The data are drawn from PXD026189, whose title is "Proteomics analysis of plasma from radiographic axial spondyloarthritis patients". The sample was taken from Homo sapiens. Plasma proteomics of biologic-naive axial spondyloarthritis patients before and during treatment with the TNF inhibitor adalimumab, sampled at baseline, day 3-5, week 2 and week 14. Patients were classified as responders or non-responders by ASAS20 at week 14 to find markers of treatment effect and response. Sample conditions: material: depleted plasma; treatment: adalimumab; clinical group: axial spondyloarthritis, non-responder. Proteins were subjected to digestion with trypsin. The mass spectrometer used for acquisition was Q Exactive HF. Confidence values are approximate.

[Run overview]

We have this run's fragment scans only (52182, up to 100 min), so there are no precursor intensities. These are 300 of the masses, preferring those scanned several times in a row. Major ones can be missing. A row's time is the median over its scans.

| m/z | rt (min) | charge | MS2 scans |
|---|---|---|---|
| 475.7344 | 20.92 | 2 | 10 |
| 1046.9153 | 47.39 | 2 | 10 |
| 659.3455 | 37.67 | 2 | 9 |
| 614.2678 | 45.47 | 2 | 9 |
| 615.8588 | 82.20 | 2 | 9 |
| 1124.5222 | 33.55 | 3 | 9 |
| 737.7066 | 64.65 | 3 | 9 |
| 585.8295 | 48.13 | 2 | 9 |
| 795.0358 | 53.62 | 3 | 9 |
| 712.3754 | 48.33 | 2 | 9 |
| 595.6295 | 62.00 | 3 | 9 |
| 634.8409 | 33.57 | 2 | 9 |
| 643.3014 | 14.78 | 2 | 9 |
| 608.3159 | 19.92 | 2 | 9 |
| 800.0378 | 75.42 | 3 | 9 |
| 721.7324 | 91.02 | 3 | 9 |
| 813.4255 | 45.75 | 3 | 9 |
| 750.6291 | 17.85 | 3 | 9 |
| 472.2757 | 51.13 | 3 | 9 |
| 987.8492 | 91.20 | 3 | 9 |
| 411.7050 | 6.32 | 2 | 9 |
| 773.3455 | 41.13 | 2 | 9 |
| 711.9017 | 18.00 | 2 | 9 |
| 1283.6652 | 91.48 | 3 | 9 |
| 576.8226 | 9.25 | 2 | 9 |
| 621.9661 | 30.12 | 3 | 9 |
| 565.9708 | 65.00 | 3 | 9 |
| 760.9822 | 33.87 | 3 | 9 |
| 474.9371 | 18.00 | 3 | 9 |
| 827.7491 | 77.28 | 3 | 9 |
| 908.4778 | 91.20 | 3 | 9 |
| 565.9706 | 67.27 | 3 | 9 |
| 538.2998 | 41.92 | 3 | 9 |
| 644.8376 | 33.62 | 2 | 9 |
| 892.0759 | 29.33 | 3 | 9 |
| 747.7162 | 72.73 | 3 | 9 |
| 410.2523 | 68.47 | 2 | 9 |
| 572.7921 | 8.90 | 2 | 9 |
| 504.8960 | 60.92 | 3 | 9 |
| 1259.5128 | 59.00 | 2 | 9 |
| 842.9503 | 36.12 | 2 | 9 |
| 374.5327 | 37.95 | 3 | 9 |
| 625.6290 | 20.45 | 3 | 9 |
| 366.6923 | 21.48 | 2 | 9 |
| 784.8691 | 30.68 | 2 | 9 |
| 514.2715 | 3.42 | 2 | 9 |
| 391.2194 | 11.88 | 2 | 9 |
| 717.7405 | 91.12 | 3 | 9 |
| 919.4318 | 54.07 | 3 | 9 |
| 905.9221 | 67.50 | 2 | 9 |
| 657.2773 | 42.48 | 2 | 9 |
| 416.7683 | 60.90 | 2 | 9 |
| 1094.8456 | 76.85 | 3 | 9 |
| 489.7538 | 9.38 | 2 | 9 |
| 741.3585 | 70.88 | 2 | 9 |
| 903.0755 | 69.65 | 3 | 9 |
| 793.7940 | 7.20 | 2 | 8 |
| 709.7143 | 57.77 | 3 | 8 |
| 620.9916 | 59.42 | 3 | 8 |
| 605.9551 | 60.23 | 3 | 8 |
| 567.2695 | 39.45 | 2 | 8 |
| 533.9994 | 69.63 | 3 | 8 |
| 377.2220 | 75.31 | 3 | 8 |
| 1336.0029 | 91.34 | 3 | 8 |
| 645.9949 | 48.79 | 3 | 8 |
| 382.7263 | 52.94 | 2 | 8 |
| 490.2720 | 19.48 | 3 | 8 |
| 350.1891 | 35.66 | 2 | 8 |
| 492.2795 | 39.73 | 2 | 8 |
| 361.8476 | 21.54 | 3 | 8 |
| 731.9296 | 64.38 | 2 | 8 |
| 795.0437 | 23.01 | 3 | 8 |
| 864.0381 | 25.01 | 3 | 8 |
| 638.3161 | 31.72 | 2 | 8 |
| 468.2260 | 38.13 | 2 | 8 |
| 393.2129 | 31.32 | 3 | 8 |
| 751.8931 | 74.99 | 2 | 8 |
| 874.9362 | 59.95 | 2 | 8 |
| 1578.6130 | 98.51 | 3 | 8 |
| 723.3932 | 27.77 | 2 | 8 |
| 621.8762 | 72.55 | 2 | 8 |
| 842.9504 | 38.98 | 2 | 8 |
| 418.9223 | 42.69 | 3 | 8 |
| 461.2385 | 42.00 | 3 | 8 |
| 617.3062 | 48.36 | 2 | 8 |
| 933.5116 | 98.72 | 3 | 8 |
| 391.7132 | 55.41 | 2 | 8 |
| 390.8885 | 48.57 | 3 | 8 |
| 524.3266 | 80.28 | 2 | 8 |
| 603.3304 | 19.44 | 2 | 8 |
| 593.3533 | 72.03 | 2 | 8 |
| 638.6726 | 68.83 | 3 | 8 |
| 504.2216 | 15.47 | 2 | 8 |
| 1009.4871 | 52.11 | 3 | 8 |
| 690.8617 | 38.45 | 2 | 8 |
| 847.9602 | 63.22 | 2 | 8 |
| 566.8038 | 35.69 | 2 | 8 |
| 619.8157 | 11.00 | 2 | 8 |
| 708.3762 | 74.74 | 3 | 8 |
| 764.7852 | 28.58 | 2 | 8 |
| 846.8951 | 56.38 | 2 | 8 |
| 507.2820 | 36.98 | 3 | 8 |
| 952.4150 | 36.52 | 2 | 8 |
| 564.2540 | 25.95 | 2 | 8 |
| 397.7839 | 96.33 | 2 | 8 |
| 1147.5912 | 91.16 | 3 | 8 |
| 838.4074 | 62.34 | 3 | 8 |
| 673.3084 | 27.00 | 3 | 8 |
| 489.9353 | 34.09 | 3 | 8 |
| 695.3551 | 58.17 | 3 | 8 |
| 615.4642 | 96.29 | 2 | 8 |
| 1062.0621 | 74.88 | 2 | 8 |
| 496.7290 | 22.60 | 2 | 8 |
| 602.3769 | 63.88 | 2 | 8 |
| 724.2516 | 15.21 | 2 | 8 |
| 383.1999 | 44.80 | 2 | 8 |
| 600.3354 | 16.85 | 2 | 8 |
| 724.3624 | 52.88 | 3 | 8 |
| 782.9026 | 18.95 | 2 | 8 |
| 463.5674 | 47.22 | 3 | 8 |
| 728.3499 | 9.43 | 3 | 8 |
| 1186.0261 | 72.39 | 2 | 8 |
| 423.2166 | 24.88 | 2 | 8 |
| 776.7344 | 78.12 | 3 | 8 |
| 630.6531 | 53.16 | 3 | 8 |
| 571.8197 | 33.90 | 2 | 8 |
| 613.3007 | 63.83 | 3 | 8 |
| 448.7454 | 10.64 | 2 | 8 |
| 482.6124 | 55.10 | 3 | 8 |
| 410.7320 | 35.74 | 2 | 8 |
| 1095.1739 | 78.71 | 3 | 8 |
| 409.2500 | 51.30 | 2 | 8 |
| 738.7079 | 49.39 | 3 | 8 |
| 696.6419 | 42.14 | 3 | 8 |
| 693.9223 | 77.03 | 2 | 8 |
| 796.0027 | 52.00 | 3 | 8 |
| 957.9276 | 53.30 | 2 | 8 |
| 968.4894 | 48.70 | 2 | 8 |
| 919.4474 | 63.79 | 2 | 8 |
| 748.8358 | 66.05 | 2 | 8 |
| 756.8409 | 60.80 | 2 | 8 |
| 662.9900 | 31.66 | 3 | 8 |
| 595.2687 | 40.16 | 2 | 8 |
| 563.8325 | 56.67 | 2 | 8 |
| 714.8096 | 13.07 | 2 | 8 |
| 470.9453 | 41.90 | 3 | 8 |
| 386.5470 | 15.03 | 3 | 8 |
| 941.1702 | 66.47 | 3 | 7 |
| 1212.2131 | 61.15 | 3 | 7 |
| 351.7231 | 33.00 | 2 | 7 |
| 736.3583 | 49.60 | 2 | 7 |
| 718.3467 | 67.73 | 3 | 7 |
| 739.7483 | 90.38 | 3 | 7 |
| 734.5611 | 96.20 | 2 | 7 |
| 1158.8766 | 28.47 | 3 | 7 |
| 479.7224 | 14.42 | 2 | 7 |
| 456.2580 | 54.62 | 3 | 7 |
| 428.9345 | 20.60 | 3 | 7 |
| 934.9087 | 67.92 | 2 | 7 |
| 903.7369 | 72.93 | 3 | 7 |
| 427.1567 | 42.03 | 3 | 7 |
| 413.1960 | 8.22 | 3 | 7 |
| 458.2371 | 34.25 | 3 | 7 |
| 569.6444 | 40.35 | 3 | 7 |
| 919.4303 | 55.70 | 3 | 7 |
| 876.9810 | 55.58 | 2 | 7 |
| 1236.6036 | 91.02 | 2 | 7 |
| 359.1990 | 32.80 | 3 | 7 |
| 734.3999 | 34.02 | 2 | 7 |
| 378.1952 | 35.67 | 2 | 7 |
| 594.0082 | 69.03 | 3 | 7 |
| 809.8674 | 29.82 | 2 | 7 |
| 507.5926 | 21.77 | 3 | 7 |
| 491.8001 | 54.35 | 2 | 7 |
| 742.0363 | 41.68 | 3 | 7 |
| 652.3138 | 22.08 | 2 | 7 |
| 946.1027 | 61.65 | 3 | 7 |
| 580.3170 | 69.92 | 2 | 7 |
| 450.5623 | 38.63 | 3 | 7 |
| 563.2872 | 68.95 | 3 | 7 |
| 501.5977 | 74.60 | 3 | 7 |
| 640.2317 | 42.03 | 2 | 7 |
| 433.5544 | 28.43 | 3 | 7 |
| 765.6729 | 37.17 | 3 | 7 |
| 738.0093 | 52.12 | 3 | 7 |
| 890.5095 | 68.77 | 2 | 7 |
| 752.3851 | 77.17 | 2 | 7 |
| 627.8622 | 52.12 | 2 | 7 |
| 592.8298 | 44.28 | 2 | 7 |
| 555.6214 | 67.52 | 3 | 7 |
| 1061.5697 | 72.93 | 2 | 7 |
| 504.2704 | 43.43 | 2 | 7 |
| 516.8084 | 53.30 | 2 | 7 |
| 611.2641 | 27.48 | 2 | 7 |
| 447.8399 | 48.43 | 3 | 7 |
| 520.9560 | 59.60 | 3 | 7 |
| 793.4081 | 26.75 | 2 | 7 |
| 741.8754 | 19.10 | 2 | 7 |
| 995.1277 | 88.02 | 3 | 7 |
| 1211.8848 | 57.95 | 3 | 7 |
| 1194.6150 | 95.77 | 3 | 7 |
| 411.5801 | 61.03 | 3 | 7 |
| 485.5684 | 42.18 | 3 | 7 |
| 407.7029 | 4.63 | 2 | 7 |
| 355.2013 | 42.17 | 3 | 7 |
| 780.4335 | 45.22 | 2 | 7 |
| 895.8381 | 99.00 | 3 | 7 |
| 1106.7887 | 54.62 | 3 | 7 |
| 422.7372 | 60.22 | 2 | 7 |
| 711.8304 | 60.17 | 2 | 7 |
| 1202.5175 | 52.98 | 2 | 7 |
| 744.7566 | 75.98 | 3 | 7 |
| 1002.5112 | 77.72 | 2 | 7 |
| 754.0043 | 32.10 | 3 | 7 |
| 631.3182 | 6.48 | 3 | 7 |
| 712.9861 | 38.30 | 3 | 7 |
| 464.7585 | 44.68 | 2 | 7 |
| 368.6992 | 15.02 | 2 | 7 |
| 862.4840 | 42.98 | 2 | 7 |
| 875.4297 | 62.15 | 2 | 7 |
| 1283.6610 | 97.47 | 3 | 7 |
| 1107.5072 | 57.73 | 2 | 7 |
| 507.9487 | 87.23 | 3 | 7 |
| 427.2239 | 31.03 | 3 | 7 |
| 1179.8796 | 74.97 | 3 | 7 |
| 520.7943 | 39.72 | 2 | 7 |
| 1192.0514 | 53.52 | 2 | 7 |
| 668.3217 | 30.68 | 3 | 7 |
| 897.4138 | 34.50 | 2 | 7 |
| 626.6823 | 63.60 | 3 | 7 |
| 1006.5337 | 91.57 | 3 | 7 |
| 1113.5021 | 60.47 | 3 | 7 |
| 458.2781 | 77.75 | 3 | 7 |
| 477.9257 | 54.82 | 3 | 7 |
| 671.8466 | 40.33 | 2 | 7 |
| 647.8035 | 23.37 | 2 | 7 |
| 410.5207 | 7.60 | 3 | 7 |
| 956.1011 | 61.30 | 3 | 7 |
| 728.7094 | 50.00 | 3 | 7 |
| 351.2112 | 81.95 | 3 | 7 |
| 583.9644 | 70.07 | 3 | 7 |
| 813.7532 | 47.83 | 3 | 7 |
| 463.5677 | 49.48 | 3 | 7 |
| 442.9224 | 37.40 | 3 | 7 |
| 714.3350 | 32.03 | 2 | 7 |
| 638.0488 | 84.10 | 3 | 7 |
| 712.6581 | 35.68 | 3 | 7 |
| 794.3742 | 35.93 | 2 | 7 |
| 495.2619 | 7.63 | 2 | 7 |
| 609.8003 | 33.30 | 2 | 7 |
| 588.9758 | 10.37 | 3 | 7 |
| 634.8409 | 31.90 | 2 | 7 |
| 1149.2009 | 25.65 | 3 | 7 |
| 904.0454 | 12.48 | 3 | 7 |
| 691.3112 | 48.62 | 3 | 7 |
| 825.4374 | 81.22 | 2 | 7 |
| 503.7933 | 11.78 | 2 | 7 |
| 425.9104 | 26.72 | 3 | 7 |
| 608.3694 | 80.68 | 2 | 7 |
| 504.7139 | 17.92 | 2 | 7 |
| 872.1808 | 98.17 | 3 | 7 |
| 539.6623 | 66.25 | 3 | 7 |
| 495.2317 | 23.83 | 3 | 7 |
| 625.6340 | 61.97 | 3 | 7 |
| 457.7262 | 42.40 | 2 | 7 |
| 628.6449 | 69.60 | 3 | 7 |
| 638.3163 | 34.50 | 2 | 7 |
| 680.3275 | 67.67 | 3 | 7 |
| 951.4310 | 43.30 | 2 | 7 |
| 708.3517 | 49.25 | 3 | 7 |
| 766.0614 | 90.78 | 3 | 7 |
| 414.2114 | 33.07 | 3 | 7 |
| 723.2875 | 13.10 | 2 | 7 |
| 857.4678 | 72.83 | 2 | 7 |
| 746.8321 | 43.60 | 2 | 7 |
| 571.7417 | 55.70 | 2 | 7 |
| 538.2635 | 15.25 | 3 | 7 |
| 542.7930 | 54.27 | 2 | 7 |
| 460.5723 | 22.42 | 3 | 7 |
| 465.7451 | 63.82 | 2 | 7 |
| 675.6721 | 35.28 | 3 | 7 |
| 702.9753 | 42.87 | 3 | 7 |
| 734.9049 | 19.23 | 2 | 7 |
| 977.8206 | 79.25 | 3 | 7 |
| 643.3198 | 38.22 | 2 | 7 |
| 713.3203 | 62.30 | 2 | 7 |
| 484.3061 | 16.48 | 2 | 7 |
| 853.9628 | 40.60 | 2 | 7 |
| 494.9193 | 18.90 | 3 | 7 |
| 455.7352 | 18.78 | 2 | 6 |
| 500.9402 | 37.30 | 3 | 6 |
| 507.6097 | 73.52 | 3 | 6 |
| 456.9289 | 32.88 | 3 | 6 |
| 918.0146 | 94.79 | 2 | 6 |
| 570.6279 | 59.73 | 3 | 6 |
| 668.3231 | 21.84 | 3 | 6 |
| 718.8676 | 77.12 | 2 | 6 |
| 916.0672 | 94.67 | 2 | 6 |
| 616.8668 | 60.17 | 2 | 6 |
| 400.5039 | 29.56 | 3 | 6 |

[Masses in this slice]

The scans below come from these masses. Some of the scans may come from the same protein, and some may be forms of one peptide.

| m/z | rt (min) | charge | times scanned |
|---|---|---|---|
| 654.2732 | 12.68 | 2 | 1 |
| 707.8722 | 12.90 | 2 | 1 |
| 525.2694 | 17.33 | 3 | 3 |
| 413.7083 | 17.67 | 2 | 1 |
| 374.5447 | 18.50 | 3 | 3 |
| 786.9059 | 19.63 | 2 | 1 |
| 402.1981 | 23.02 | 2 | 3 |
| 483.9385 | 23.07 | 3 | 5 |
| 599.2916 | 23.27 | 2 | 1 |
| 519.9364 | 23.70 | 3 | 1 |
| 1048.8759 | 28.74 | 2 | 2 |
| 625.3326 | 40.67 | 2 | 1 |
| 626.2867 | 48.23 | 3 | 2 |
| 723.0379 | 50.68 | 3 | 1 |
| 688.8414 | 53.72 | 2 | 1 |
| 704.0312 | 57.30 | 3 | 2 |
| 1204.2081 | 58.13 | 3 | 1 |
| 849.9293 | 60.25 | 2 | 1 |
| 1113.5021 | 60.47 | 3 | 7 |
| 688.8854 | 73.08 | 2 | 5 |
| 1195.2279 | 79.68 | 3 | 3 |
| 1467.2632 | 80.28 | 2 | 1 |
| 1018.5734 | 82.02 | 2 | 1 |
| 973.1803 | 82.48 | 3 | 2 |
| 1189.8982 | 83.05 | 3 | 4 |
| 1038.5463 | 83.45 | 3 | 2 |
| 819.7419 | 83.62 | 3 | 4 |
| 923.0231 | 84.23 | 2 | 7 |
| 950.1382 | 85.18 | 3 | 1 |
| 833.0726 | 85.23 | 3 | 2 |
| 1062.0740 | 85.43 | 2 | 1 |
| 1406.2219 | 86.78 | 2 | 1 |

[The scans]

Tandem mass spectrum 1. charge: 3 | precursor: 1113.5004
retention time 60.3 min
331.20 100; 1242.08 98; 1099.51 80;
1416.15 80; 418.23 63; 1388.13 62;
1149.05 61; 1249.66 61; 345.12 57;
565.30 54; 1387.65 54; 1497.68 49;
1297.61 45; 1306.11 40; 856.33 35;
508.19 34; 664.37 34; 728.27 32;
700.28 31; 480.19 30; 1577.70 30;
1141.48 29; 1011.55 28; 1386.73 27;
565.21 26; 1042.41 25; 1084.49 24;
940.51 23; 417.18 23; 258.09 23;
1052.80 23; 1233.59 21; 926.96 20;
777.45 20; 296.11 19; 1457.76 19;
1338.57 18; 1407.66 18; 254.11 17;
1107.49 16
Sequence: SPC[Carbamidomethyl]YGYQWVSEEHEEAHHTAYLVFSPSK, high
Peak labels: 331.20 is y3, 1242.08 is y21^2, 1099.51 is y19^2, 1416.15 is y24^2, 418.23 is y4, 1149.05 is y20^2, 1249.66 is y11, 345.12 is b3, 565.30 is y5, 1387.65 is y23^2, 1497.68 is y25^2, 1297.61 is y22-17^2, 1306.11 is y22^2, 856.33 is b7, 508.19 is b4, 664.37 is y6, 728.27 is b6, 700.28 is a6, 480.19 is a4, 1577.70 is y26^2, 1141.48 is b9, 1011.55 is y9, 1386.73 is y12, 565.21 is b5, 1042.41 is b8, 1084.49 is y27^3, 940.51 is y8, 258.09 is int(PC[Carbamidomethyl]), 1233.59 is y21-17^2, 926.96 is y16^2, 777.45 is y7, 1457.76 is y13, 1407.66 is y24-17^2, 1107.49 is precursor-18^3

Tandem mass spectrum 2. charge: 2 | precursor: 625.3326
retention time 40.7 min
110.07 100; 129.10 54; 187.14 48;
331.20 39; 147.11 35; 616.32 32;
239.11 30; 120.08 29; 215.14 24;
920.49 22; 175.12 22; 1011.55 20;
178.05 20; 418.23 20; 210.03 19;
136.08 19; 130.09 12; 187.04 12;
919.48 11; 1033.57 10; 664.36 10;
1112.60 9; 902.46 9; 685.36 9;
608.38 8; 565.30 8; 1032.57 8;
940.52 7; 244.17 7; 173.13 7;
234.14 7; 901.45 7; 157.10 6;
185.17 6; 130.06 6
Relative to scan 1, this peptide measures about 2088.83 Da lighter. Recurring here: that scan's y3, y4, y5, y6, y8 and y9.
Sequence: HTAYLVFSPSK, high
Peak labels: 110.07 is immonium H, 129.10 is y1-18, 331.20 is y3, 147.11 is y1, 616.32 is precursor-18^2, 239.11 is b2, 120.08 is immonium F, 1011.55 is y9, 418.23 is y4, 136.08 is immonium Y, 130.09 is y1-17, 919.48 is b8, 664.36 is y6, 1112.60 is y10, 685.36 is b6, 565.30 is y5, 940.52 is y8, 234.14 is y2, 901.45 is b8-18

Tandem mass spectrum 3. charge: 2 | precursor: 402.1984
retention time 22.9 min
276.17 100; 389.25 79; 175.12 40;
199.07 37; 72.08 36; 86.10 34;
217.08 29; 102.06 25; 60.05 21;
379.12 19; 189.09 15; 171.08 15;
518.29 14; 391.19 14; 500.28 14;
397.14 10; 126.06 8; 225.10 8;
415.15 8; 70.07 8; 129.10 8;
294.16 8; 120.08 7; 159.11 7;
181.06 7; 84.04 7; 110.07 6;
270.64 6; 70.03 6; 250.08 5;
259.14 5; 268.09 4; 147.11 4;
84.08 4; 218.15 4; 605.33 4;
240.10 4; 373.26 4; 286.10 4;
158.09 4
Sequence: [Gln->pyro-Glu]-QSSEITR, high
Peak labels: 276.17 is y2, 389.25 is y3, 175.12 is y1, 199.07 is b2, 86.10 is immonium L/I, 217.08 is int(SE), 102.06 is immonium E, 60.05 is immonium S, 189.09 is int(SE-28), 171.08 is a2, 518.29 is y4, 500.28 is y4-18, 397.14 is b4-18, 415.15 is b4, 294.16 is y5-18^2, 181.06 is b2-18, 84.04 is a1, 259.14 is y2-17, 268.09 is b3-18, 605.33 is y5, 286.10 is b3, 158.09 is y1-17

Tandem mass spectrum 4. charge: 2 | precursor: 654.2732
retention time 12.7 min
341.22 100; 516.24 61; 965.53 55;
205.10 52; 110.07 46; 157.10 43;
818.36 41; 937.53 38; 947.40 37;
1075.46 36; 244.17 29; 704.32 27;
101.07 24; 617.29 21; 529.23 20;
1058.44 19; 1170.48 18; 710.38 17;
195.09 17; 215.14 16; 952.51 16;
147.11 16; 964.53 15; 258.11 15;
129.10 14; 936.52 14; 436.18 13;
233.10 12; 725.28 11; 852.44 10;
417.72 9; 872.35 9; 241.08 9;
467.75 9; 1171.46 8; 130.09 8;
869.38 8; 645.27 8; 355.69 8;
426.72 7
Sequence: HGEDSQAFC[Carbamidomethyl]EK, fairly high
Peak labels: 110.07 is immonium H, 101.07 is immonium Q, 1170.48 is y10, 195.09 is b2, 147.11 is y1, 129.10 is y1-18, 436.18 is y3, 725.28 is b7, 872.35 is b8, 130.09 is y1-17, 869.38 is y7, 645.27 is precursor-18^2

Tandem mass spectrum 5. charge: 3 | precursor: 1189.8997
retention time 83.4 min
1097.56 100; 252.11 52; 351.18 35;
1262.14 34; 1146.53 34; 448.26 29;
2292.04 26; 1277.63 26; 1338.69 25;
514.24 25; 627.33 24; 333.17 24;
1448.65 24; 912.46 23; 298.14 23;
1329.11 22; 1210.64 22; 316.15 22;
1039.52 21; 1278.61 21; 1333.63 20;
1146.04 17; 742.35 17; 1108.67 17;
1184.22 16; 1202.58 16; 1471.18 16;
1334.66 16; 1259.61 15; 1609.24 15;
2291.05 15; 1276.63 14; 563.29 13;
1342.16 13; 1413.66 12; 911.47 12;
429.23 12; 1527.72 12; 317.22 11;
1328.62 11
Sequence: HNVYIN[Deamidated]GITYTPVSSTNEKDMYSFLEDMGLK, fairly high
Peak labels: 252.11 is b2, 351.18 is b3, 448.26 is y4, 2292.04 is y20 13C, 1277.63 is b11, 514.24 is b4, 627.33 is b5, 333.17 is b3-18, 1448.65 is y12, 912.46 is b8, 1039.52 is y9, 1333.63 is y11, 1146.04 is y20^2, 742.35 is b6, 1184.22 is precursor-17^3, 1202.58 is y10, 1471.18 is y26^2, 1259.61 is b11-18, 1609.24 is y28^2, 2291.05 is y20, 563.29 is y5, 1413.66 is y25^2, 1527.72 is y27^2, 317.22 is y3, 1328.62 is y23^2

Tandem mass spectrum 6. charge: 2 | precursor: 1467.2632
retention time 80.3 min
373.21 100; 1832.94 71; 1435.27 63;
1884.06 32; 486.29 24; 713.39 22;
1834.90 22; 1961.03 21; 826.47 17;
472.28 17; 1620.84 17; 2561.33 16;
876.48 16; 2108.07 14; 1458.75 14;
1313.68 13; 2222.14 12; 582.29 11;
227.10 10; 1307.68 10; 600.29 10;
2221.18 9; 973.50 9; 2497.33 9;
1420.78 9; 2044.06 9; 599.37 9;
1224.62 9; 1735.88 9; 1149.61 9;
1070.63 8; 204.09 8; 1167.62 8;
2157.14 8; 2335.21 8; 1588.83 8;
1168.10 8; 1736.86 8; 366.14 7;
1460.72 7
Sequence: AVDQSVLLM[Oxidation]KPDAELSASSVYNLLPEK, high
Peak labels: 373.21 is y3, 1832.94 is y17, 1435.27 is precursor-64^2, 486.29 is y4, 713.39 is b7, 1961.03 is y18, 826.47 is b8, 1620.84 is y15, 2561.33 is b24, 876.48 is y7, 2108.07 is y19, 1458.75 is precursor-17^2, 1313.68 is b12, 582.29 is b6-18, 227.10 is int(PE), 1307.68 is y12, 600.29 is b6, 2221.18 is y20, 973.50 is b9, 2497.33 is b24-64, 1420.78 is y13, 2044.06 is y19-64, 599.37 is y5, 1224.62 is b23^2, 1735.88 is y16, 1149.61 is y10, 1167.62 is y21^2, 2157.14 is y20-64

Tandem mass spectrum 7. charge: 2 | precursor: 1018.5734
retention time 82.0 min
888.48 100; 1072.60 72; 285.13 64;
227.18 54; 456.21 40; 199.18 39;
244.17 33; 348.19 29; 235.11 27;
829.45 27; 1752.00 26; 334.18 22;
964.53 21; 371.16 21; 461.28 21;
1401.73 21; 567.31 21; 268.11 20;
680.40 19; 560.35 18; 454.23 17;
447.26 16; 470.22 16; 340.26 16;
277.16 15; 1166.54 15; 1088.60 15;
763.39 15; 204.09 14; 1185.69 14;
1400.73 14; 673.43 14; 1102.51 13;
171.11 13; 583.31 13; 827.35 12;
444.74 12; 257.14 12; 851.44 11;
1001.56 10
Sequence: FHPLNELIPLVYIQDPK, medium
Peak labels: 888.48 is b15-17^2, 1072.60 is y9, 285.13 is b2, 227.18 is int(LI), 199.18 is int(LI-28), 244.17 is y2, 1752.00 is y15, 964.53 is b8, 567.31 is int(PLNEL), 680.40 is int(PLNELI), 454.23 is int(PLNE), 470.22 is y4-17, 277.16 is int(YI), 763.39 is y6, 1185.69 is y10, 583.31 is y5-17, 257.14 is a2, 851.44 is b7

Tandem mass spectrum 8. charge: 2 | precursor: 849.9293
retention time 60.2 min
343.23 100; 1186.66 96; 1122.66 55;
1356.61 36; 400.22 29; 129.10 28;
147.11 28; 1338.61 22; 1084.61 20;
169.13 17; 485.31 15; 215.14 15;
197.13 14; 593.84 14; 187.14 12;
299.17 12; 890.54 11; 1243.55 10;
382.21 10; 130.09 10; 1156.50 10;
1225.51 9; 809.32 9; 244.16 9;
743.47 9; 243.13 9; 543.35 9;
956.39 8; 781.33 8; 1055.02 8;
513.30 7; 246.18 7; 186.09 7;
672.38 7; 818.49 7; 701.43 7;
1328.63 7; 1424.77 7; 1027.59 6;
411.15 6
Sequence: [Gln->pyro-Glu]-QEDMKGHFSISIPVK, high
Peak labels: 343.23 is y3, 1356.61 is b12, 129.10 is y1-18, 147.11 is y1, 1338.61 is b12-18, 1084.61 is y10, 169.13 is int(PV-28), 197.13 is int(PV), 890.54 is y8, 1243.55 is b11, 130.09 is y1-17, 1156.50 is b10, 1225.51 is b11-18, 809.32 is b7, 743.47 is y7, 543.35 is y5, 956.39 is b8, 781.33 is a7, 246.18 is y2, 672.38 is y12^2, 1328.63 is a12, 1027.59 is y9

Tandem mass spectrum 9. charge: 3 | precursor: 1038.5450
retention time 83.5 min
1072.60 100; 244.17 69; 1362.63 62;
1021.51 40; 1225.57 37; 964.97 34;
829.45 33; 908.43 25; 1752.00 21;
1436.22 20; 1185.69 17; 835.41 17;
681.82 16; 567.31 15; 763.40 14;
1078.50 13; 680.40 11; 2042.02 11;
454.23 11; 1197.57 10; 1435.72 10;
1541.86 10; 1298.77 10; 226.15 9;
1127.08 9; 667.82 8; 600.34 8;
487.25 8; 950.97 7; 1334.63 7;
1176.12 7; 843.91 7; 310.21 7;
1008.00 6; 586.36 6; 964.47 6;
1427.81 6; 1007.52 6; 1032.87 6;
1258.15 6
Sequence: FRVVSMDENFHPLNELIPLVYIQDPK, high
Peak labels: 1072.60 is y9, 244.17 is y2, 1362.63 is b11, 1021.51 is b17^2, 1225.57 is b10, 964.97 is b16^2, 908.43 is b15^2, 1752.00 is y15, 1436.22 is b24^2 13C, 1185.69 is y10, 835.41 is b7, 681.82 is b11^2, 567.31 is int(PLNEL), 763.40 is y6, 1078.50 is b9, 680.40 is int(PLNELI), 2042.02 is b17, 454.23 is int(PLNE), 1197.57 is a10, 1435.72 is b24^2, 1541.86 is y13, 1298.77 is y11, 226.15 is y2-18, 600.34 is y5, 487.25 is y4, 1334.63 is a11, 1176.12 is b20^2, 843.91 is b14^2, 310.21 is int(PLV), 586.36 is int(PLVYI), 1427.81 is y12, 1032.87 is precursor-17^3

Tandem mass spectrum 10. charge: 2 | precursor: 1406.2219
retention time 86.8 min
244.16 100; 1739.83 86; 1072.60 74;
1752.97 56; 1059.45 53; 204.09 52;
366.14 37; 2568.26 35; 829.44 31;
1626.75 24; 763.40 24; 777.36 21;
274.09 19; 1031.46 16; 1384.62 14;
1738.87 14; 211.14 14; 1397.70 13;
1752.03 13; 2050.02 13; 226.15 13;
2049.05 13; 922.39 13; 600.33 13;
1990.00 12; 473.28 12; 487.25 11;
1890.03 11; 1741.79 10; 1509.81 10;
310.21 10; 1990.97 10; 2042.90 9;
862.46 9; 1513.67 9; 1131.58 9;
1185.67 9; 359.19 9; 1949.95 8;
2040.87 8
Compared with scan 9, this peptide measures about 302.18 Da lighter. Recurring here: that scan's y2, y4, y5, y6, y9 and y10. Shifted by that mass: scan 9's b17 to 1739.83 (b15 here).
Sequence: VVSMDENFHPLN[Deamidated]ELIPLVYIQDPK, fairly high
Peak labels: 244.16 is y2, 1739.83 is b15, 1072.60 is y9, 1752.97 is y15, 1059.45 is b9, 2568.26 is b22, 1626.75 is b14, 763.40 is y6, 1031.46 is a9, 1384.62 is b12, 211.14 is int(PL), 1397.70 is precursor-17^2, 226.15 is y2-18, 2049.05 is b18, 922.39 is b8, 600.33 is y5, 473.28 is int(PLVY), 487.25 is y4, 1890.03 is y16, 310.21 is int(PLV), 862.46 is y7, 1513.67 is b13, 1131.58 is y19-18^2, 1185.67 is y10, 359.19 is y3, 1949.95 is b17

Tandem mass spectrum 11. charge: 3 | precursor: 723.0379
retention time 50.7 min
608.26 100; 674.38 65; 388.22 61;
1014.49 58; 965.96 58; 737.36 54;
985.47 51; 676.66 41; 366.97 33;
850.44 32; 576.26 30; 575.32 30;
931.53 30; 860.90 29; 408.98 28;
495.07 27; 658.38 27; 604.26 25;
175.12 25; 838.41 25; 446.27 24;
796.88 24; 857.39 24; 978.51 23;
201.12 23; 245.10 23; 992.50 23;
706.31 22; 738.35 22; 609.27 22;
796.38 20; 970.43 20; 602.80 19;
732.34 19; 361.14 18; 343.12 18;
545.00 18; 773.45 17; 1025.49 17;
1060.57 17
Sequence: LH[Carbamidomethyl]TEAQIQEEGTVVELTGR, medium
Peak labels: 674.38 is y6, 737.36 is b6, 850.44 is b7, 575.32 is y5, 931.53 is y9, 175.12 is y1, 446.27 is y4, 773.45 is y7, 1060.57 is y10

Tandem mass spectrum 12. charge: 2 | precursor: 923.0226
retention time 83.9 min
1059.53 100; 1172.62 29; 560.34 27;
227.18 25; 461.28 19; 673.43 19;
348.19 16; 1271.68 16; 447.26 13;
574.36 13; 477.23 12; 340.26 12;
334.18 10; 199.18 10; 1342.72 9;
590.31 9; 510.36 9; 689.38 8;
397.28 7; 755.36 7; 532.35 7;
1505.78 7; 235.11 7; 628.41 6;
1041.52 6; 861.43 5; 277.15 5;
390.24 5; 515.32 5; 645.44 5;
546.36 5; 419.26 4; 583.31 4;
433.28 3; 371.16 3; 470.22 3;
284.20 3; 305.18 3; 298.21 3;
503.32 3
Sequence: LLIYAVLPTGDVIGDSAK, high
Peak labels: 1059.53 is y11, 1172.62 is y12, 227.18 is b2, 461.28 is int(LIYA), 673.43 is b6, 348.19 is int(IYA), 1271.68 is y13, 447.26 is int(IYAV), 574.36 is b5, 477.23 is y5, 340.26 is b3, 334.18 is int(YAV), 199.18 is a2, 1342.72 is y14, 590.31 is y6, 689.38 is y7, 1505.78 is y15, 235.11 is int(YA), 1041.52 is y11-18, 861.43 is y9, 277.15 is int(IY), 390.24 is int(LIY), 546.36 is a5, 583.31 is int(PTGDVI), 371.16 is int(PTGD), 470.22 is int(PTGDV), 284.20 is int(AVL), 305.18 is y3, 503.32 is b4

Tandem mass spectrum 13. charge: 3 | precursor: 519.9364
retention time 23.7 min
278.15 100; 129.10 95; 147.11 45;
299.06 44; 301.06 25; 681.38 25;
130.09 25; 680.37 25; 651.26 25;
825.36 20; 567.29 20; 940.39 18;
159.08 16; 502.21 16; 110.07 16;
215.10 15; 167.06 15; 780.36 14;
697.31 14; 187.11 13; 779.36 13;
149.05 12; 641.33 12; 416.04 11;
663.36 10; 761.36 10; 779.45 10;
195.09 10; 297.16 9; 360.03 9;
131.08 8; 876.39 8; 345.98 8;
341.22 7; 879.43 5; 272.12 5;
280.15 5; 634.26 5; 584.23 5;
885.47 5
Sequence: TGTHGLLVKQ[Deamidated]EDMK, fairly high
Peak labels: 278.15 is y2, 129.10 is y1-18, 147.11 is y1, 130.09 is y1-17, 680.37 is b7, 651.26 is y5, 567.29 is b6, 159.08 is b2, 502.21 is int(KQ[Deamidated]ED), 110.07 is immonium H, 779.36 is y6, 641.33 is y11-17^2, 195.09 is int(HG), 131.08 is a2

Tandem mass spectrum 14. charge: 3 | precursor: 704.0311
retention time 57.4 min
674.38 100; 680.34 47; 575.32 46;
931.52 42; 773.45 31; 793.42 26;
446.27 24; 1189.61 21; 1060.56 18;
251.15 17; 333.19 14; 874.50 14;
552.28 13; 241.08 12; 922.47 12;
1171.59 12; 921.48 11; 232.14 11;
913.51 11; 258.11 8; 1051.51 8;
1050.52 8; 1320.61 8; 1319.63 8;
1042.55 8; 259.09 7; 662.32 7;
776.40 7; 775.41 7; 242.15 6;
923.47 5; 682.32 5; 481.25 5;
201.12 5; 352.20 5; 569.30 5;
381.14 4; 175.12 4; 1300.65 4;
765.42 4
Sequence: LHTEAQIQEEGTVVELTGR, high
Peak labels: 674.38 is y6, 680.34 is b6, 575.32 is y5, 931.52 is y9, 773.45 is y7, 793.42 is b7, 446.27 is y4, 1189.61 is y11, 1060.56 is y10, 251.15 is b2, 333.19 is y3, 874.50 is y8, 552.28 is b5, 241.08 is int(EE-18), 922.47 is b8 13C, 1171.59 is y11-18, 921.48 is b8, 232.14 is y2, 913.51 is y9-18, 258.11 is int(QE), 1050.52 is b9, 1320.61 is b12-17, 1319.63 is b12-18, 1042.55 is y10-18, 259.09 is int(EE), 662.32 is b6-18, 776.40 is b7-17, 775.41 is b7-18, 242.15 is int(QI), 201.12 is int(TV), 352.20 is b3, 175.12 is y1, 1300.65 is y12-17, 765.42 is a7

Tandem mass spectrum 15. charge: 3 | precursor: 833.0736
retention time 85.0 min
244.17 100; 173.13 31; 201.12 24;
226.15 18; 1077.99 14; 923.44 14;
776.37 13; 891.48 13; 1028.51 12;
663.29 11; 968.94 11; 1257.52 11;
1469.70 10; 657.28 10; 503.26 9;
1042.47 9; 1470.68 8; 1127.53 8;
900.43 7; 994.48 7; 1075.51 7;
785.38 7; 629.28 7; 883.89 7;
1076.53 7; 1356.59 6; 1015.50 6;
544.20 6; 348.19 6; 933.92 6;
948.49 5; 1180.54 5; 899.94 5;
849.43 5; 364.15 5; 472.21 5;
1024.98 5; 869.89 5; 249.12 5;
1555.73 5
Sequence: SLFTDLEAENDVLHC[Carbamidomethyl]VAFAVPK with a sodium ion in place of a proton (+21.982 Da); the site is not settled, fairly high
Peak labels: 244.17 is y2, 173.13 is a2, 201.12 is b2, 226.15 is y2-18, 1077.99 is b19^2, 891.48 is y8, 968.94 is b17^2, 1257.52 is b11, 1042.47 is b18^2, 1127.53 is b20^2, 1075.51 is y19^2, 883.89 is b15^2, 1356.59 is b12, 348.19 is b3, 364.15 is int(FTD), 1024.98 is y18^2, 249.12 is int(FT)

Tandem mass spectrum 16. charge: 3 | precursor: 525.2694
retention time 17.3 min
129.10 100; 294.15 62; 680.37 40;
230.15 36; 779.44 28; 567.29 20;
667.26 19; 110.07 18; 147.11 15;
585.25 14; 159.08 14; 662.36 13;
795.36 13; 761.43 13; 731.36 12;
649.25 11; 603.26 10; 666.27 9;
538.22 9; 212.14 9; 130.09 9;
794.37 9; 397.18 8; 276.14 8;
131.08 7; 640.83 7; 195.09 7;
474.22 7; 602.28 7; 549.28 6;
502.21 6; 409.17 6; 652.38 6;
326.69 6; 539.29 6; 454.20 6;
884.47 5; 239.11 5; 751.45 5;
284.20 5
Relative to scan 13, the neutral mass is about 16.00 Da heavier. Recurring here: that scan's b2, b6, b7 and y1. Shifted by that mass: that scan's y2 to 294.15, y5 to 667.26, y6 to 795.36.
Sequence: TGTHGLLVKQ[Deamidated]EDM[Oxidation]K, fairly high
Peak labels: 129.10 is y1-18, 294.15 is y2, 680.37 is b7, 230.15 is y2-64, 779.44 is b8, 567.29 is b6, 667.26 is y5, 110.07 is immonium H, 147.11 is y1, 159.08 is b2, 662.36 is b7-18, 795.36 is y6, 761.43 is b8-18, 731.36 is y6-64, 649.25 is y5-18, 603.26 is y5-64, 538.22 is y4, 130.09 is y1-17, 397.18 is b4, 276.14 is y2-18, 131.08 is a2, 640.83 is b12^2, 195.09 is int(HG), 474.22 is y4-64, 549.28 is b6-18, 502.21 is int(KQ[Deamidated]ED), 409.17 is y3, 652.38 is a7, 539.29 is a6, 454.20 is b5, 239.11 is int(TH), 751.45 is a8, 284.20 is int(GLL)

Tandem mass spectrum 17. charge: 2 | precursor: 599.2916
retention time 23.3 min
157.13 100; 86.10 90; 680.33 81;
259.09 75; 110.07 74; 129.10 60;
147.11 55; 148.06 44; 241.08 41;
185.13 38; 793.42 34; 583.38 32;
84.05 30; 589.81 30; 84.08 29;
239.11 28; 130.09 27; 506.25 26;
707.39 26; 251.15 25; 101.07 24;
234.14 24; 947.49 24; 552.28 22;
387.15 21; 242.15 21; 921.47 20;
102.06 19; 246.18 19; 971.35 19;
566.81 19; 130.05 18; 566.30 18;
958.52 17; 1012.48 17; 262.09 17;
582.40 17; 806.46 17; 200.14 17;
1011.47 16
Against scan 14, the neutral mass is about 912.50 Da lighter. Recurring here: scan 14's b2, b5, b6, b7 and b8. Moved by the same mass: scan 14's y10 to 148.06 (y1 here).
Sequence: LHTEAQIQEE, high
Peak labels: 86.10 is immonium L/I, 680.33 is b6, 259.09 is y2-18, 110.07 is immonium H, 148.06 is y1, 793.42 is b7, 84.05 is immonium E-18, 251.15 is b2, 101.07 is immonium Q, 552.28 is b5, 387.15 is y3-18, 921.47 is b8, 102.06 is immonium E, 130.05 is y1-18

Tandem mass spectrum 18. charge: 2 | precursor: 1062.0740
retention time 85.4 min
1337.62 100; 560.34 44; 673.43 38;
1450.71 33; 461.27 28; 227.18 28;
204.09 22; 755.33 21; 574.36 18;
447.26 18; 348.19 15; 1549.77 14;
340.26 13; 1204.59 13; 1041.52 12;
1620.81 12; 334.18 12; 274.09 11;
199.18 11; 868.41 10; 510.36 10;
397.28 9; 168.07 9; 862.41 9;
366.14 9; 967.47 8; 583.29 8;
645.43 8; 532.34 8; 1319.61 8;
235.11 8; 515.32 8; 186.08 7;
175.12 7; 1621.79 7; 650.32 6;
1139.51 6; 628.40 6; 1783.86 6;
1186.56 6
Relative to scan 12, the neutral mass is about 278.10 Da heavier. The peaks in common include that scan's b2, b3, b5 and b6. Moved by the same mass: scan 12's y6 to 868.41 (y8 here), y7 to 967.47 (y9 here), y9 to 1139.51 (y11 here), y11 to 1337.62 (y13 here), y12 to 1450.71 (y14 here).
Sequence: LLIYAVLPTGDVIGDSAKYD, high
Peak labels: 1337.62 is y13, 673.43 is b6, 1450.71 is y14, 461.27 is int(LIYA), 227.18 is b2, 574.36 is b5, 447.26 is int(IYAV), 348.19 is int(IYA), 1549.77 is y15, 340.26 is b3, 1620.81 is y16, 334.18 is int(YAV), 199.18 is a2, 868.41 is y8, 967.47 is y9, 645.43 is a6, 1319.61 is y13-18, 235.11 is int(YA), 1139.51 is y11, 1783.86 is y17

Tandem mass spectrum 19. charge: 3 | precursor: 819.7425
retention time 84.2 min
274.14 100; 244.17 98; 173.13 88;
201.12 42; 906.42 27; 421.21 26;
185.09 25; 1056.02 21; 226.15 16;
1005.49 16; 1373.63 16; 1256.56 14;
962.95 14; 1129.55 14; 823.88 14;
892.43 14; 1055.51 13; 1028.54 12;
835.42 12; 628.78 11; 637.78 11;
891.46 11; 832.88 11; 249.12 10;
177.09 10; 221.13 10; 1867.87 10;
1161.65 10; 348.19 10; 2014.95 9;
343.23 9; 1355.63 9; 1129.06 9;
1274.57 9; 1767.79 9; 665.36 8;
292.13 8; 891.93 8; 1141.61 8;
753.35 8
Sequence: SLFTD[Dehydrated]LEAENDVLHC[Carbamidomethyl]VAFAVPK, very low; alternatively SLFTDLE[Dehydrated]AENDVLHC[Carbamidomethyl]VAFAVPK, very low; alternatively SLFT[Dehydrated]DLEAENDVLHC[Carbamidomethyl]VAFAVPK, very low
Peak labels, assuming the first: 244.17 is y2, 173.13 is a2, 201.12 is b2, 1056.02 is y19^2 13C, 226.15 is y2-18, 1055.51 is y19^2, 1028.54 is y9, 835.42 is y15^2, 891.46 is y8, 249.12 is int(FT), 221.13 is int(FT-28), 348.19 is b3, 343.23 is y3, 1129.06 is y20^2, 1141.61 is y10

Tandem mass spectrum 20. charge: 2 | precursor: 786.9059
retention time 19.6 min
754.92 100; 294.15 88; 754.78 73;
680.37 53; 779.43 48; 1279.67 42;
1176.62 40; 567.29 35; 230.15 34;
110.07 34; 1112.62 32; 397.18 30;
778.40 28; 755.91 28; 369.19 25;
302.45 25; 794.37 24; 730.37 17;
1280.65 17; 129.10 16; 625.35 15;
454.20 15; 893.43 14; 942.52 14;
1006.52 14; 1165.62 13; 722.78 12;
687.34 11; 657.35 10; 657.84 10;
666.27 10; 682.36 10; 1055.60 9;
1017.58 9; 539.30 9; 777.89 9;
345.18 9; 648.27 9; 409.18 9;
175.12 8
Relative to scan 16, this peptide measures about 0.99 Da lighter. The peaks in common include that scan's b4, b5, b6, b7, b8, y2 and y3. Shifted by that mass: that scan's y5 to 666.27, y6 to 794.37.
Sequence: TGTHGLLVKQEDM[Oxidation]K, high
Peak labels: 294.15 is y2, 680.37 is b7, 779.43 is b8, 1279.67 is b12, 1176.62 is y10, 567.29 is b6, 230.15 is y2-64, 110.07 is immonium H, 1112.62 is y10-64, 397.18 is b4, 778.40 is precursor-17^2, 369.19 is a4, 794.37 is y6, 730.37 is y6-64, 129.10 is y1-18, 625.35 is y11-64^2, 454.20 is b5, 893.43 is y7, 942.52 is y8-64, 1006.52 is y8, 657.35 is y11^2, 666.27 is y5, 1055.60 is y9-64, 1017.58 is b10-18, 539.30 is a6, 777.89 is precursor-18^2, 345.18 is y3-64, 648.27 is y5-18, 409.18 is y3

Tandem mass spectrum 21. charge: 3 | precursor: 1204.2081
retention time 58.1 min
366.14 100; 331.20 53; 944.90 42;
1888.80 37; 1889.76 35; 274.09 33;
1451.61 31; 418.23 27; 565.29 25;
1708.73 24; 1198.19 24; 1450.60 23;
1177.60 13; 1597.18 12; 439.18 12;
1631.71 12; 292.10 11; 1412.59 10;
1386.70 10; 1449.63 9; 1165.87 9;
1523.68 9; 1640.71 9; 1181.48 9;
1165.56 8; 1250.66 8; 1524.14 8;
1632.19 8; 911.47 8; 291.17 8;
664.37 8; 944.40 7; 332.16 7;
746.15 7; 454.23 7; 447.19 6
Sequence: DRSPC[Carbamidomethyl]YGYQWVSEEHEEAHHTAYLVFSPSK via the M+1 peak, low
Peak labels: 331.20 is y3, 418.23 is y4, 565.29 is y5, 1198.19 is precursor-17^3, 439.18 is b4-17, 1631.71 is b27-17^2, 1412.59 is b11, 1386.70 is y12, 664.37 is y6

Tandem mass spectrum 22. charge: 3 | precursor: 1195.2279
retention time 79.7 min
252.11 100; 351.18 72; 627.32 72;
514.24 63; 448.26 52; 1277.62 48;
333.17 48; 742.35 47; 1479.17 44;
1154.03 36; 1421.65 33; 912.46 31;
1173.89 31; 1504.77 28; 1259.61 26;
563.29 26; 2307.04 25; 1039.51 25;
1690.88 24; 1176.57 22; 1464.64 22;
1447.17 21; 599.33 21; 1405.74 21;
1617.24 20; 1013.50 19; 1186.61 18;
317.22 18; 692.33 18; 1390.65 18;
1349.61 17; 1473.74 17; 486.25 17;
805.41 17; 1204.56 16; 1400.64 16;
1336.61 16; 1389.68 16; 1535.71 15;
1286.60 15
Against scan 5, this peptide measures about 15.98 Da heavier. Shared peaks include that scan's b5, b6, b8, b11, y3, y4, y5 and y9. Moved by the same mass, divided by the ion's charge: scan 5's y11 to 1349.61, y12 to 1464.64, y20 to 2307.04, y20^2 to 1154.03, y23^2 to 1336.61.
Sequence: HNVYIN[Deamidated]GITYTPVSSTNEKDM[Oxidation]YSFLEDMGLK, high
Peak labels: 252.11 is b2, 351.18 is b3, 627.32 is b5, 514.24 is b4, 448.26 is y4, 1277.62 is b11, 333.17 is b3-18, 742.35 is b6, 1479.17 is y26^2, 1154.03 is y20^2, 1421.65 is y25^2, 912.46 is b8, 1173.89 is precursor-64^3, 1259.61 is b11-18, 563.29 is y5, 2307.04 is y20, 1039.51 is y9, 1176.57 is b10, 1464.64 is y12, 1447.17 is y26-64^2, 599.33 is a5, 1617.24 is y28^2, 1013.50 is b9, 317.22 is y3, 692.33 is y6, 1349.61 is y11, 1473.74 is b13, 486.25 is a4, 805.41 is y7, 1204.56 is y21^2, 1400.64 is y12-64, 1336.61 is y23^2, 1535.71 is y27^2

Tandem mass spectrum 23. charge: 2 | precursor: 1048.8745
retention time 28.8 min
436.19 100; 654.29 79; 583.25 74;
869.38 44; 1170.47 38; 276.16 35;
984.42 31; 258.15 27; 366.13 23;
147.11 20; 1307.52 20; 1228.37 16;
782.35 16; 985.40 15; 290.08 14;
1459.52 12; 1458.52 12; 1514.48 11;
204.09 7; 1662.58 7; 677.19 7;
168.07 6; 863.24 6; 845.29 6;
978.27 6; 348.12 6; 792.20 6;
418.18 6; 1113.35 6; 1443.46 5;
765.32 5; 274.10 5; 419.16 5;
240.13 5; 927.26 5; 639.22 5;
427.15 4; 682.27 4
Against scan 4, this peptide measures about 789.20 Da heavier. The peaks in common include scan 4's y1, y3, y7 and y10. Shifted by that mass: scan 4's b7 to 1514.48 (b14 here).
Sequence: YSDASDC[Trioxidation]HGEDSQAFC[Carbamidomethyl]EK, fairly high
Peak labels: 436.19 is y3, 654.29 is y5, 583.25 is y4, 869.38 is y7, 1170.47 is y10, 276.16 is y2, 984.42 is y8, 258.15 is y2-18, 366.13 is b3, 147.11 is y1, 1307.52 is y11, 1228.37 is b11, 782.35 is y6, 290.08 is int(C[Carbamidomethyl]E), 1459.52 is y12 13C, 1458.52 is y12, 1514.48 is b14, 348.12 is b3-18, 418.18 is y3-18, 1113.35 is b10, 1443.46 is b13, 765.32 is y6-17, 419.16 is b4-18, 927.26 is b8, 639.22 is b6

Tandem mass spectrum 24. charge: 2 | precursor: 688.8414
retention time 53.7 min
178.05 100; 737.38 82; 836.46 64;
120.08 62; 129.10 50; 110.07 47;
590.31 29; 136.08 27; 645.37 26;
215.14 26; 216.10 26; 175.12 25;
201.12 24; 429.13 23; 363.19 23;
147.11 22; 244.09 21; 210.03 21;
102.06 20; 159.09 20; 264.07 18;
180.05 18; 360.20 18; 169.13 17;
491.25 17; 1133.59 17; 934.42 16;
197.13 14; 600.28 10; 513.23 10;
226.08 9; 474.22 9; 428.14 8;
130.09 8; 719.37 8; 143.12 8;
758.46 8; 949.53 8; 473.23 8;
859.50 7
Sequence: NED[Dehydrated]SLVFVQTDK, low; alternatively NEDS[Dehydrated]LVFVQTDK, very low
Peak labels, assuming the first: 737.38 is y6, 836.46 is y7, 120.08 is immonium F, 129.10 is y1-18, 590.31 is y5, 216.10 is a2, 201.12 is int(SL), 363.19 is y3, 147.11 is y1, 244.09 is b2, 102.06 is immonium E, 491.25 is y4, 1133.59 is y10, 226.08 is b2-18, 474.22 is y4-17, 428.14 is b4, 130.09 is y1-17, 719.37 is y6-18, 949.53 is y8

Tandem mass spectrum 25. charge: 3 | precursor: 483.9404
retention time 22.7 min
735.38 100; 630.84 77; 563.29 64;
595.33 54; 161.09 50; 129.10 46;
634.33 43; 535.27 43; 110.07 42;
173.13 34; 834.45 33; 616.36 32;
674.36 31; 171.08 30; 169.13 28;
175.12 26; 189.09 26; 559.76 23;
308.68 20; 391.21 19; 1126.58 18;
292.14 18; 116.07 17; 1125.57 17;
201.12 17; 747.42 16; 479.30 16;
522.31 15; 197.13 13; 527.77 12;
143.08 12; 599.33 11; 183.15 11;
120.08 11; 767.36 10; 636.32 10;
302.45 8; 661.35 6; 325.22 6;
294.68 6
Sequence: KPVPGHVTVSIC[Carbamidomethyl]R, high
Peak labels: 735.38 is y6, 563.29 is y10^2, 634.33 is y5, 535.27 is y4, 110.07 is immonium H, 173.13 is int(VT-28), 834.45 is y7, 616.36 is b6, 169.13 is int(PV-28), 175.12 is y1, 308.68 is b6^2, 391.21 is int(VPGH), 1126.58 is y10 13C, 292.14 is int(PGH), 1125.57 is y10, 201.12 is int(VT), 479.30 is b5, 197.13 is int(PV), 599.33 is b6-17, 325.22 is b3

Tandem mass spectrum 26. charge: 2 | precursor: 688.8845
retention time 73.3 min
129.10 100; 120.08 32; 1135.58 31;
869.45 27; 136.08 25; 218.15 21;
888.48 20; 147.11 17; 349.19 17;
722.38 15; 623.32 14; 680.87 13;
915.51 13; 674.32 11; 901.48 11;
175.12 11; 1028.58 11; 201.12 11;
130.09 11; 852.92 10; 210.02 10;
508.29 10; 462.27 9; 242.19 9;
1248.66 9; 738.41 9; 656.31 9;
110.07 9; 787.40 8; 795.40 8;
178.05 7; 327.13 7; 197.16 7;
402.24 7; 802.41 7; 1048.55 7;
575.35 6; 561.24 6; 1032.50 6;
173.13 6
Sequence: KLSFYYLIMAK, high
Peak labels: 129.10 is y1-18, 120.08 is immonium F, 1135.58 is y9, 136.08 is immonium Y, 218.15 is y2, 147.11 is y1, 349.19 is y3, 915.51 is b7, 901.48 is y7, 1028.58 is b8, 201.12 is y2-17, 130.09 is y1-17, 462.27 is y4, 242.19 is b2, 1248.66 is y10, 738.41 is y6, 802.41 is b6, 1048.55 is y8, 575.35 is y5, 561.24 is int(SFYY)

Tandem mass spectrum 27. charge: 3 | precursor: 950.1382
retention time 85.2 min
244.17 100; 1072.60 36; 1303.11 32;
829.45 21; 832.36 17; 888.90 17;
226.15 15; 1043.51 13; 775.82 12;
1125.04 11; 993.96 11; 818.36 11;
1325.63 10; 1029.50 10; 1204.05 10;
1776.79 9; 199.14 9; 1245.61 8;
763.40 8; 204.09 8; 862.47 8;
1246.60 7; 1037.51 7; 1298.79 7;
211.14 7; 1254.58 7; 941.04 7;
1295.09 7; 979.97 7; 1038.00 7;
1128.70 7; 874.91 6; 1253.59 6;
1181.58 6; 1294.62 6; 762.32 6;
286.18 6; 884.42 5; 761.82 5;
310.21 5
Sequence: VVSMDENFHPLNELIPLVYIQDPK and a potassium ion in place of a proton (+37.956 Da), position not fixed by the fragments, low
Peak labels: 244.17 is y2, 1072.60 is y9, 1303.11 is b22^2, 832.36 is b14^2, 888.90 is b15^2, 226.15 is y2-18, 1043.51 is b18^2, 775.82 is b13^2, 1125.04 is b19^2, 993.96 is b17^2, 1325.63 is y22^2, 1776.79 is b15, 199.14 is b2, 1245.61 is b21^2, 763.40 is y6, 862.47 is y7, 1298.79 is y11, 211.14 is int(PL), 1181.58 is b20^2, 1294.62 is b22-17^2, 286.18 is b3, 310.21 is int(PLV)

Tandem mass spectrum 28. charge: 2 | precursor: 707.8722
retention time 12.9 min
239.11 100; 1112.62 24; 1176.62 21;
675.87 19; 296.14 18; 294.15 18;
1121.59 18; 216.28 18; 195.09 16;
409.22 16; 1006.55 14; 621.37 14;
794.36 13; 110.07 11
Relative to scan 20, the neutral mass is about 158.07 Da lighter. Shared peaks include that scan's y2, y6 and y10. Shifted by that mass: that scan's b4 to 239.11 (b2 here), b5 to 296.14 (b3 here), b6 to 409.22 (b4 here), b8 to 621.37 (b6 here), b12 to 1121.59 (b10 here).
Sequence: THGLLVKQEDM[Oxidation]K, high
Peak labels: 239.11 is b2, 1176.62 is y10, 675.87 is precursor-64^2, 296.14 is b3, 294.15 is y2, 1121.59 is b10, 195.09 is int(HG), 409.22 is b4, 1006.55 is b9, 621.37 is b6, 794.36 is y6, 110.07 is immonium H

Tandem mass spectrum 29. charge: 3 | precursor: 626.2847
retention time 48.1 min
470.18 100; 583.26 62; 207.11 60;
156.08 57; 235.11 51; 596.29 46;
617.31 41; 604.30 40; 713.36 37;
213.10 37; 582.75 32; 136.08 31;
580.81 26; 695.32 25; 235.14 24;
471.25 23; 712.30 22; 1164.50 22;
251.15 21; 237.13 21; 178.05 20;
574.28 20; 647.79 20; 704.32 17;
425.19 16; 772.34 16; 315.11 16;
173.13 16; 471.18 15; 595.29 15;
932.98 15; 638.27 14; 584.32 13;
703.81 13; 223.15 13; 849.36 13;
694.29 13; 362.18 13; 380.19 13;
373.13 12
Sequence: SFVHLEPMSHELPC[Carbamidomethyl]GH, high
Peak labels: 470.18 is y4, 583.26 is y5, 207.11 is a2, 156.08 is y1, 235.11 is b2, 713.36 is b6, 213.10 is y2, 582.75 is y10^2, 695.32 is int(PMSHEL), 712.30 is y6, 1164.50 is y10, 251.15 is int(HL), 237.13 is int(VH), 647.79 is b11^2, 704.32 is y12^2 13C, 425.19 is y7^2, 772.34 is y13^2, 315.11 is int(PC[Carbamidomethyl]G), 638.27 is y11-18^2, 584.32 is b5, 703.81 is y12^2, 223.15 is int(HL-28), 849.36 is y7, 694.29 is y6-18, 362.18 is int(HLE-18), 380.19 is int(HLE), 373.13 is y3

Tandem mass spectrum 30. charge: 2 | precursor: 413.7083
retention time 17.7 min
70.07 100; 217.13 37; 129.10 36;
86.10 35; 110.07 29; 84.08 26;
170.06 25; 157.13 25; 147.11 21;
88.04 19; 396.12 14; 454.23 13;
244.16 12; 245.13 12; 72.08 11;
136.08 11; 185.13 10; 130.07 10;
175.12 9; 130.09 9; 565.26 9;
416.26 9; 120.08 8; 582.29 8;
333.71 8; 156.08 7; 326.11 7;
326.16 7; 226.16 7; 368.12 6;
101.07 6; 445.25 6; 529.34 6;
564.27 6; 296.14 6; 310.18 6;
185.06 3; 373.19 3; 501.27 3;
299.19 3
Sequence: PFQGSYK, fairly high
Peak labels: 70.07 is immonium P, 217.13 is a2, 129.10 is y1-18, 84.08 is immonium K-17, 147.11 is y1, 454.23 is y4, 245.13 is b2, 136.08 is immonium Y, 130.09 is y1-17, 565.26 is y5-17, 120.08 is immonium F, 582.29 is y5, 101.07 is immonium Q, 564.27 is y5-18, 310.18 is y2, 373.19 is b3

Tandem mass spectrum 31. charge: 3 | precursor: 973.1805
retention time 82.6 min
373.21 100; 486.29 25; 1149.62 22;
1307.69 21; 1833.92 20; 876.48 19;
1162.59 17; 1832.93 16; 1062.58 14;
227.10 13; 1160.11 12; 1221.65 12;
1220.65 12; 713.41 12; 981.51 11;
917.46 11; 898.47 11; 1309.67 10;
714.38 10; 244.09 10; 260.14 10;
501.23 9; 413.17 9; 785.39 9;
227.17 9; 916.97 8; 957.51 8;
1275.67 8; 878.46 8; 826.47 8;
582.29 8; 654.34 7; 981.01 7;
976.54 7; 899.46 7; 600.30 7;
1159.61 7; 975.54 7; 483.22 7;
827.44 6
Against scan 6, this peptide measures about 15.99 Da lighter. Recurring here: that scan's b6, b8, y3, y4, y7, y10, y12 and y17. Shifted by that mass, divided by the ion's charge: scan 6's b9 to 957.51, y21^2 to 1159.61.
Sequence: AVDQSVLLMKPDAELSASSVYNLLPEK, high
Peak labels: 373.21 is y3, 486.29 is y4, 1149.62 is y10, 1307.69 is y12, 1833.92 is y17 13C, 876.48 is y7, 1832.93 is y17, 1062.58 is y9, 227.10 is int(PE), 1160.11 is y21^2 13C, 1221.65 is y11 13C, 1220.65 is y11, 981.51 is y18^2 13C, 244.09 is int(DQ), 260.14 is int(MK), 501.23 is b5, 413.17 is int(PDAE), 227.17 is int(LL), 916.97 is y17^2, 957.51 is b9, 826.47 is b8, 582.29 is b6-18, 654.34 is y12^2, 981.01 is y18^2, 976.54 is y8 13C, 600.30 is b6, 1159.61 is y21^2, 975.54 is y8, 483.22 is b5-18

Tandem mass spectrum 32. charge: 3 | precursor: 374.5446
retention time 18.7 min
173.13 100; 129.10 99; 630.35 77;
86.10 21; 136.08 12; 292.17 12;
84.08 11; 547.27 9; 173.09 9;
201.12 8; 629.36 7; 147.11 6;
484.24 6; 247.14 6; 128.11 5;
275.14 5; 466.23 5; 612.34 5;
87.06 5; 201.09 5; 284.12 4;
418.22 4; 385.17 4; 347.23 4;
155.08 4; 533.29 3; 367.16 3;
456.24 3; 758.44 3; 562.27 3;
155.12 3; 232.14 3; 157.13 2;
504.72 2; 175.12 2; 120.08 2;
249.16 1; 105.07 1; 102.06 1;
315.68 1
Sequence: SIYKPGQ[Deamidated]TVK, fairly high
Peak labels: 173.13 is a2, 129.10 is y1-18, 630.35 is y6, 86.10 is immonium L/I, 136.08 is immonium Y, 292.17 is int(YK), 84.08 is immonium K-17, 201.12 is b2, 147.11 is y1, 484.24 is int(PGQ[Deamidated]TV), 612.34 is y6-18, 284.12 is int(PGQ[Deamidated]), 385.17 is int(PGQ[Deamidated]T), 347.23 is y3, 155.08 is int(PG), 533.29 is y5, 758.44 is y7, 315.68 is y6^2

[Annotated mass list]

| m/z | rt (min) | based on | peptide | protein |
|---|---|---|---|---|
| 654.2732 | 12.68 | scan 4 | HGEDSQAFC[Carbamidomethyl]EK | A2M |
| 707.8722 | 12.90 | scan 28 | THGLLVKQEDM[Oxidation]K | A2M |
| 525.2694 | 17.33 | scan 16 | TGTHGLLVKQ[Deamidated]EDM[Oxidation]K | A2M |
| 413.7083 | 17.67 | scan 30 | PFQGSYK | A2M |
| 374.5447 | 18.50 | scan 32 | SIYKPGQ[Deamidated]TVK | A2M |
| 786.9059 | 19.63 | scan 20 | TGTHGLLVKQEDM[Oxidation]K | A2M |
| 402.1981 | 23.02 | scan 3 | [Gln->pyro-Glu]-QSSEITR | A2M |
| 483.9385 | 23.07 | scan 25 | KPVPGHVTVSIC[Carbamidomethyl]R | A2M |
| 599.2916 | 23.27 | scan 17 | LHTEAQIQEE | A2M |
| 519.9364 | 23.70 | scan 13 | TGTHGLLVKQ[Deamidated]EDMK | A2M |
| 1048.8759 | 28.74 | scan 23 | YSDASDC[Trioxidation]HGEDSQAFC[Carbamidomethyl]EK | A2M |
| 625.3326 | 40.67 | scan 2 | HTAYLVFSPSK | A2M |
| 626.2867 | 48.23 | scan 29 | SFVHLEPMSHELPC[Carbamidomethyl]GH | A2M |
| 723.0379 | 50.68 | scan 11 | LH[Carbamidomethyl]TEAQIQEEGTVVELTGR (uncertain) | A2M, if the peptide is right |
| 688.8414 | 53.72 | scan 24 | NED[Dehydrated]SLVFVQTDK (site uncertain) | A2M |
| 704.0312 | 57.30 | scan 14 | LHTEAQIQEEGTVVELTGR | A2M |
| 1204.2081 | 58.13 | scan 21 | DRSPC[Carbamidomethyl]YGYQWVSEEHEEAHHTAYLVFSPSK via the M+1 peak (uncertain) | A2M, if the peptide is right |
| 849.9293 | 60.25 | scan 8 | [Gln->pyro-Glu]-QEDMKGHFSISIPVK | A2M |
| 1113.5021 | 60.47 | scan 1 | SPC[Carbamidomethyl]YGYQWVSEEHEEAHHTAYLVFSPSK | A2M |
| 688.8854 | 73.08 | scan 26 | KLSFYYLIMAK | A2M |
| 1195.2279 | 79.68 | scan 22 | HNVYIN[Deamidated]GITYTPVSSTNEKDM[Oxidation]YSFLEDMGLK | A2M |
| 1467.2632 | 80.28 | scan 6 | AVDQSVLLM[Oxidation]KPDAELSASSVYNLLPEK | A2M |
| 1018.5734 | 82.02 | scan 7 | FHPLNELIPLVYIQDPK (uncertain) | A2M, if the peptide is right |
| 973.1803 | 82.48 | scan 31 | AVDQSVLLMKPDAELSASSVYNLLPEK | A2M |
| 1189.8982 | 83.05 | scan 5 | HNVYIN[Deamidated]GITYTPVSSTNEKDMYSFLEDMGLK | A2M |
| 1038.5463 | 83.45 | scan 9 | FRVVSMDENFHPLNELIPLVYIQDPK | A2M |
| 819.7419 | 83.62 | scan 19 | SLFTD[Dehydrated]LEAENDVLHC[Carbamidomethyl]VAFAVPK (only a guess) | A2M, if the peptide is right |
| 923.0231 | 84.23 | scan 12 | LLIYAVLPTGDVIGDSAK | A2M |
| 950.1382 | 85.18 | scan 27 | VVSMDENFHPLNELIPLVYIQDPK plus a potassium ion in place of a proton (+37.956 Da), site not determined (only a guess) | A2M, if the peptide is right |
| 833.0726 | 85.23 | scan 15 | SLFTDLEAENDVLHC[Carbamidomethyl]VAFAVPK + a sodium ion in place of a proton (+21.982 Da) (site open) | A2M |
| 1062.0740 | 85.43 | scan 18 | LLIYAVLPTGDVIGDSAKYD | A2M |
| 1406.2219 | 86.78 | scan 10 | VVSMDENFHPLN[Deamidated]ELIPLVYIQDPK | A2M |

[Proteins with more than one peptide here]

- Scans 1, 2, 3, 4, 5, 6, 8, 9, 10, 12, 13, 14, 15, 16, 17, 18, 20, 22, 23, 24, 25, 26, 28, 29, 30, 31 and 32: 23 peptides of Alpha-2-macroglobulin (A2M, P01023). These scans cover residues 72-93, 124-171, 198-204, 258-270, 272-289, 320-345, 429-472, 492-502, 508-531, 540-559, 599-625 and 646-676 of its 1474 residues. Scans 7, 11, 19, 21 and 27 may belong here too.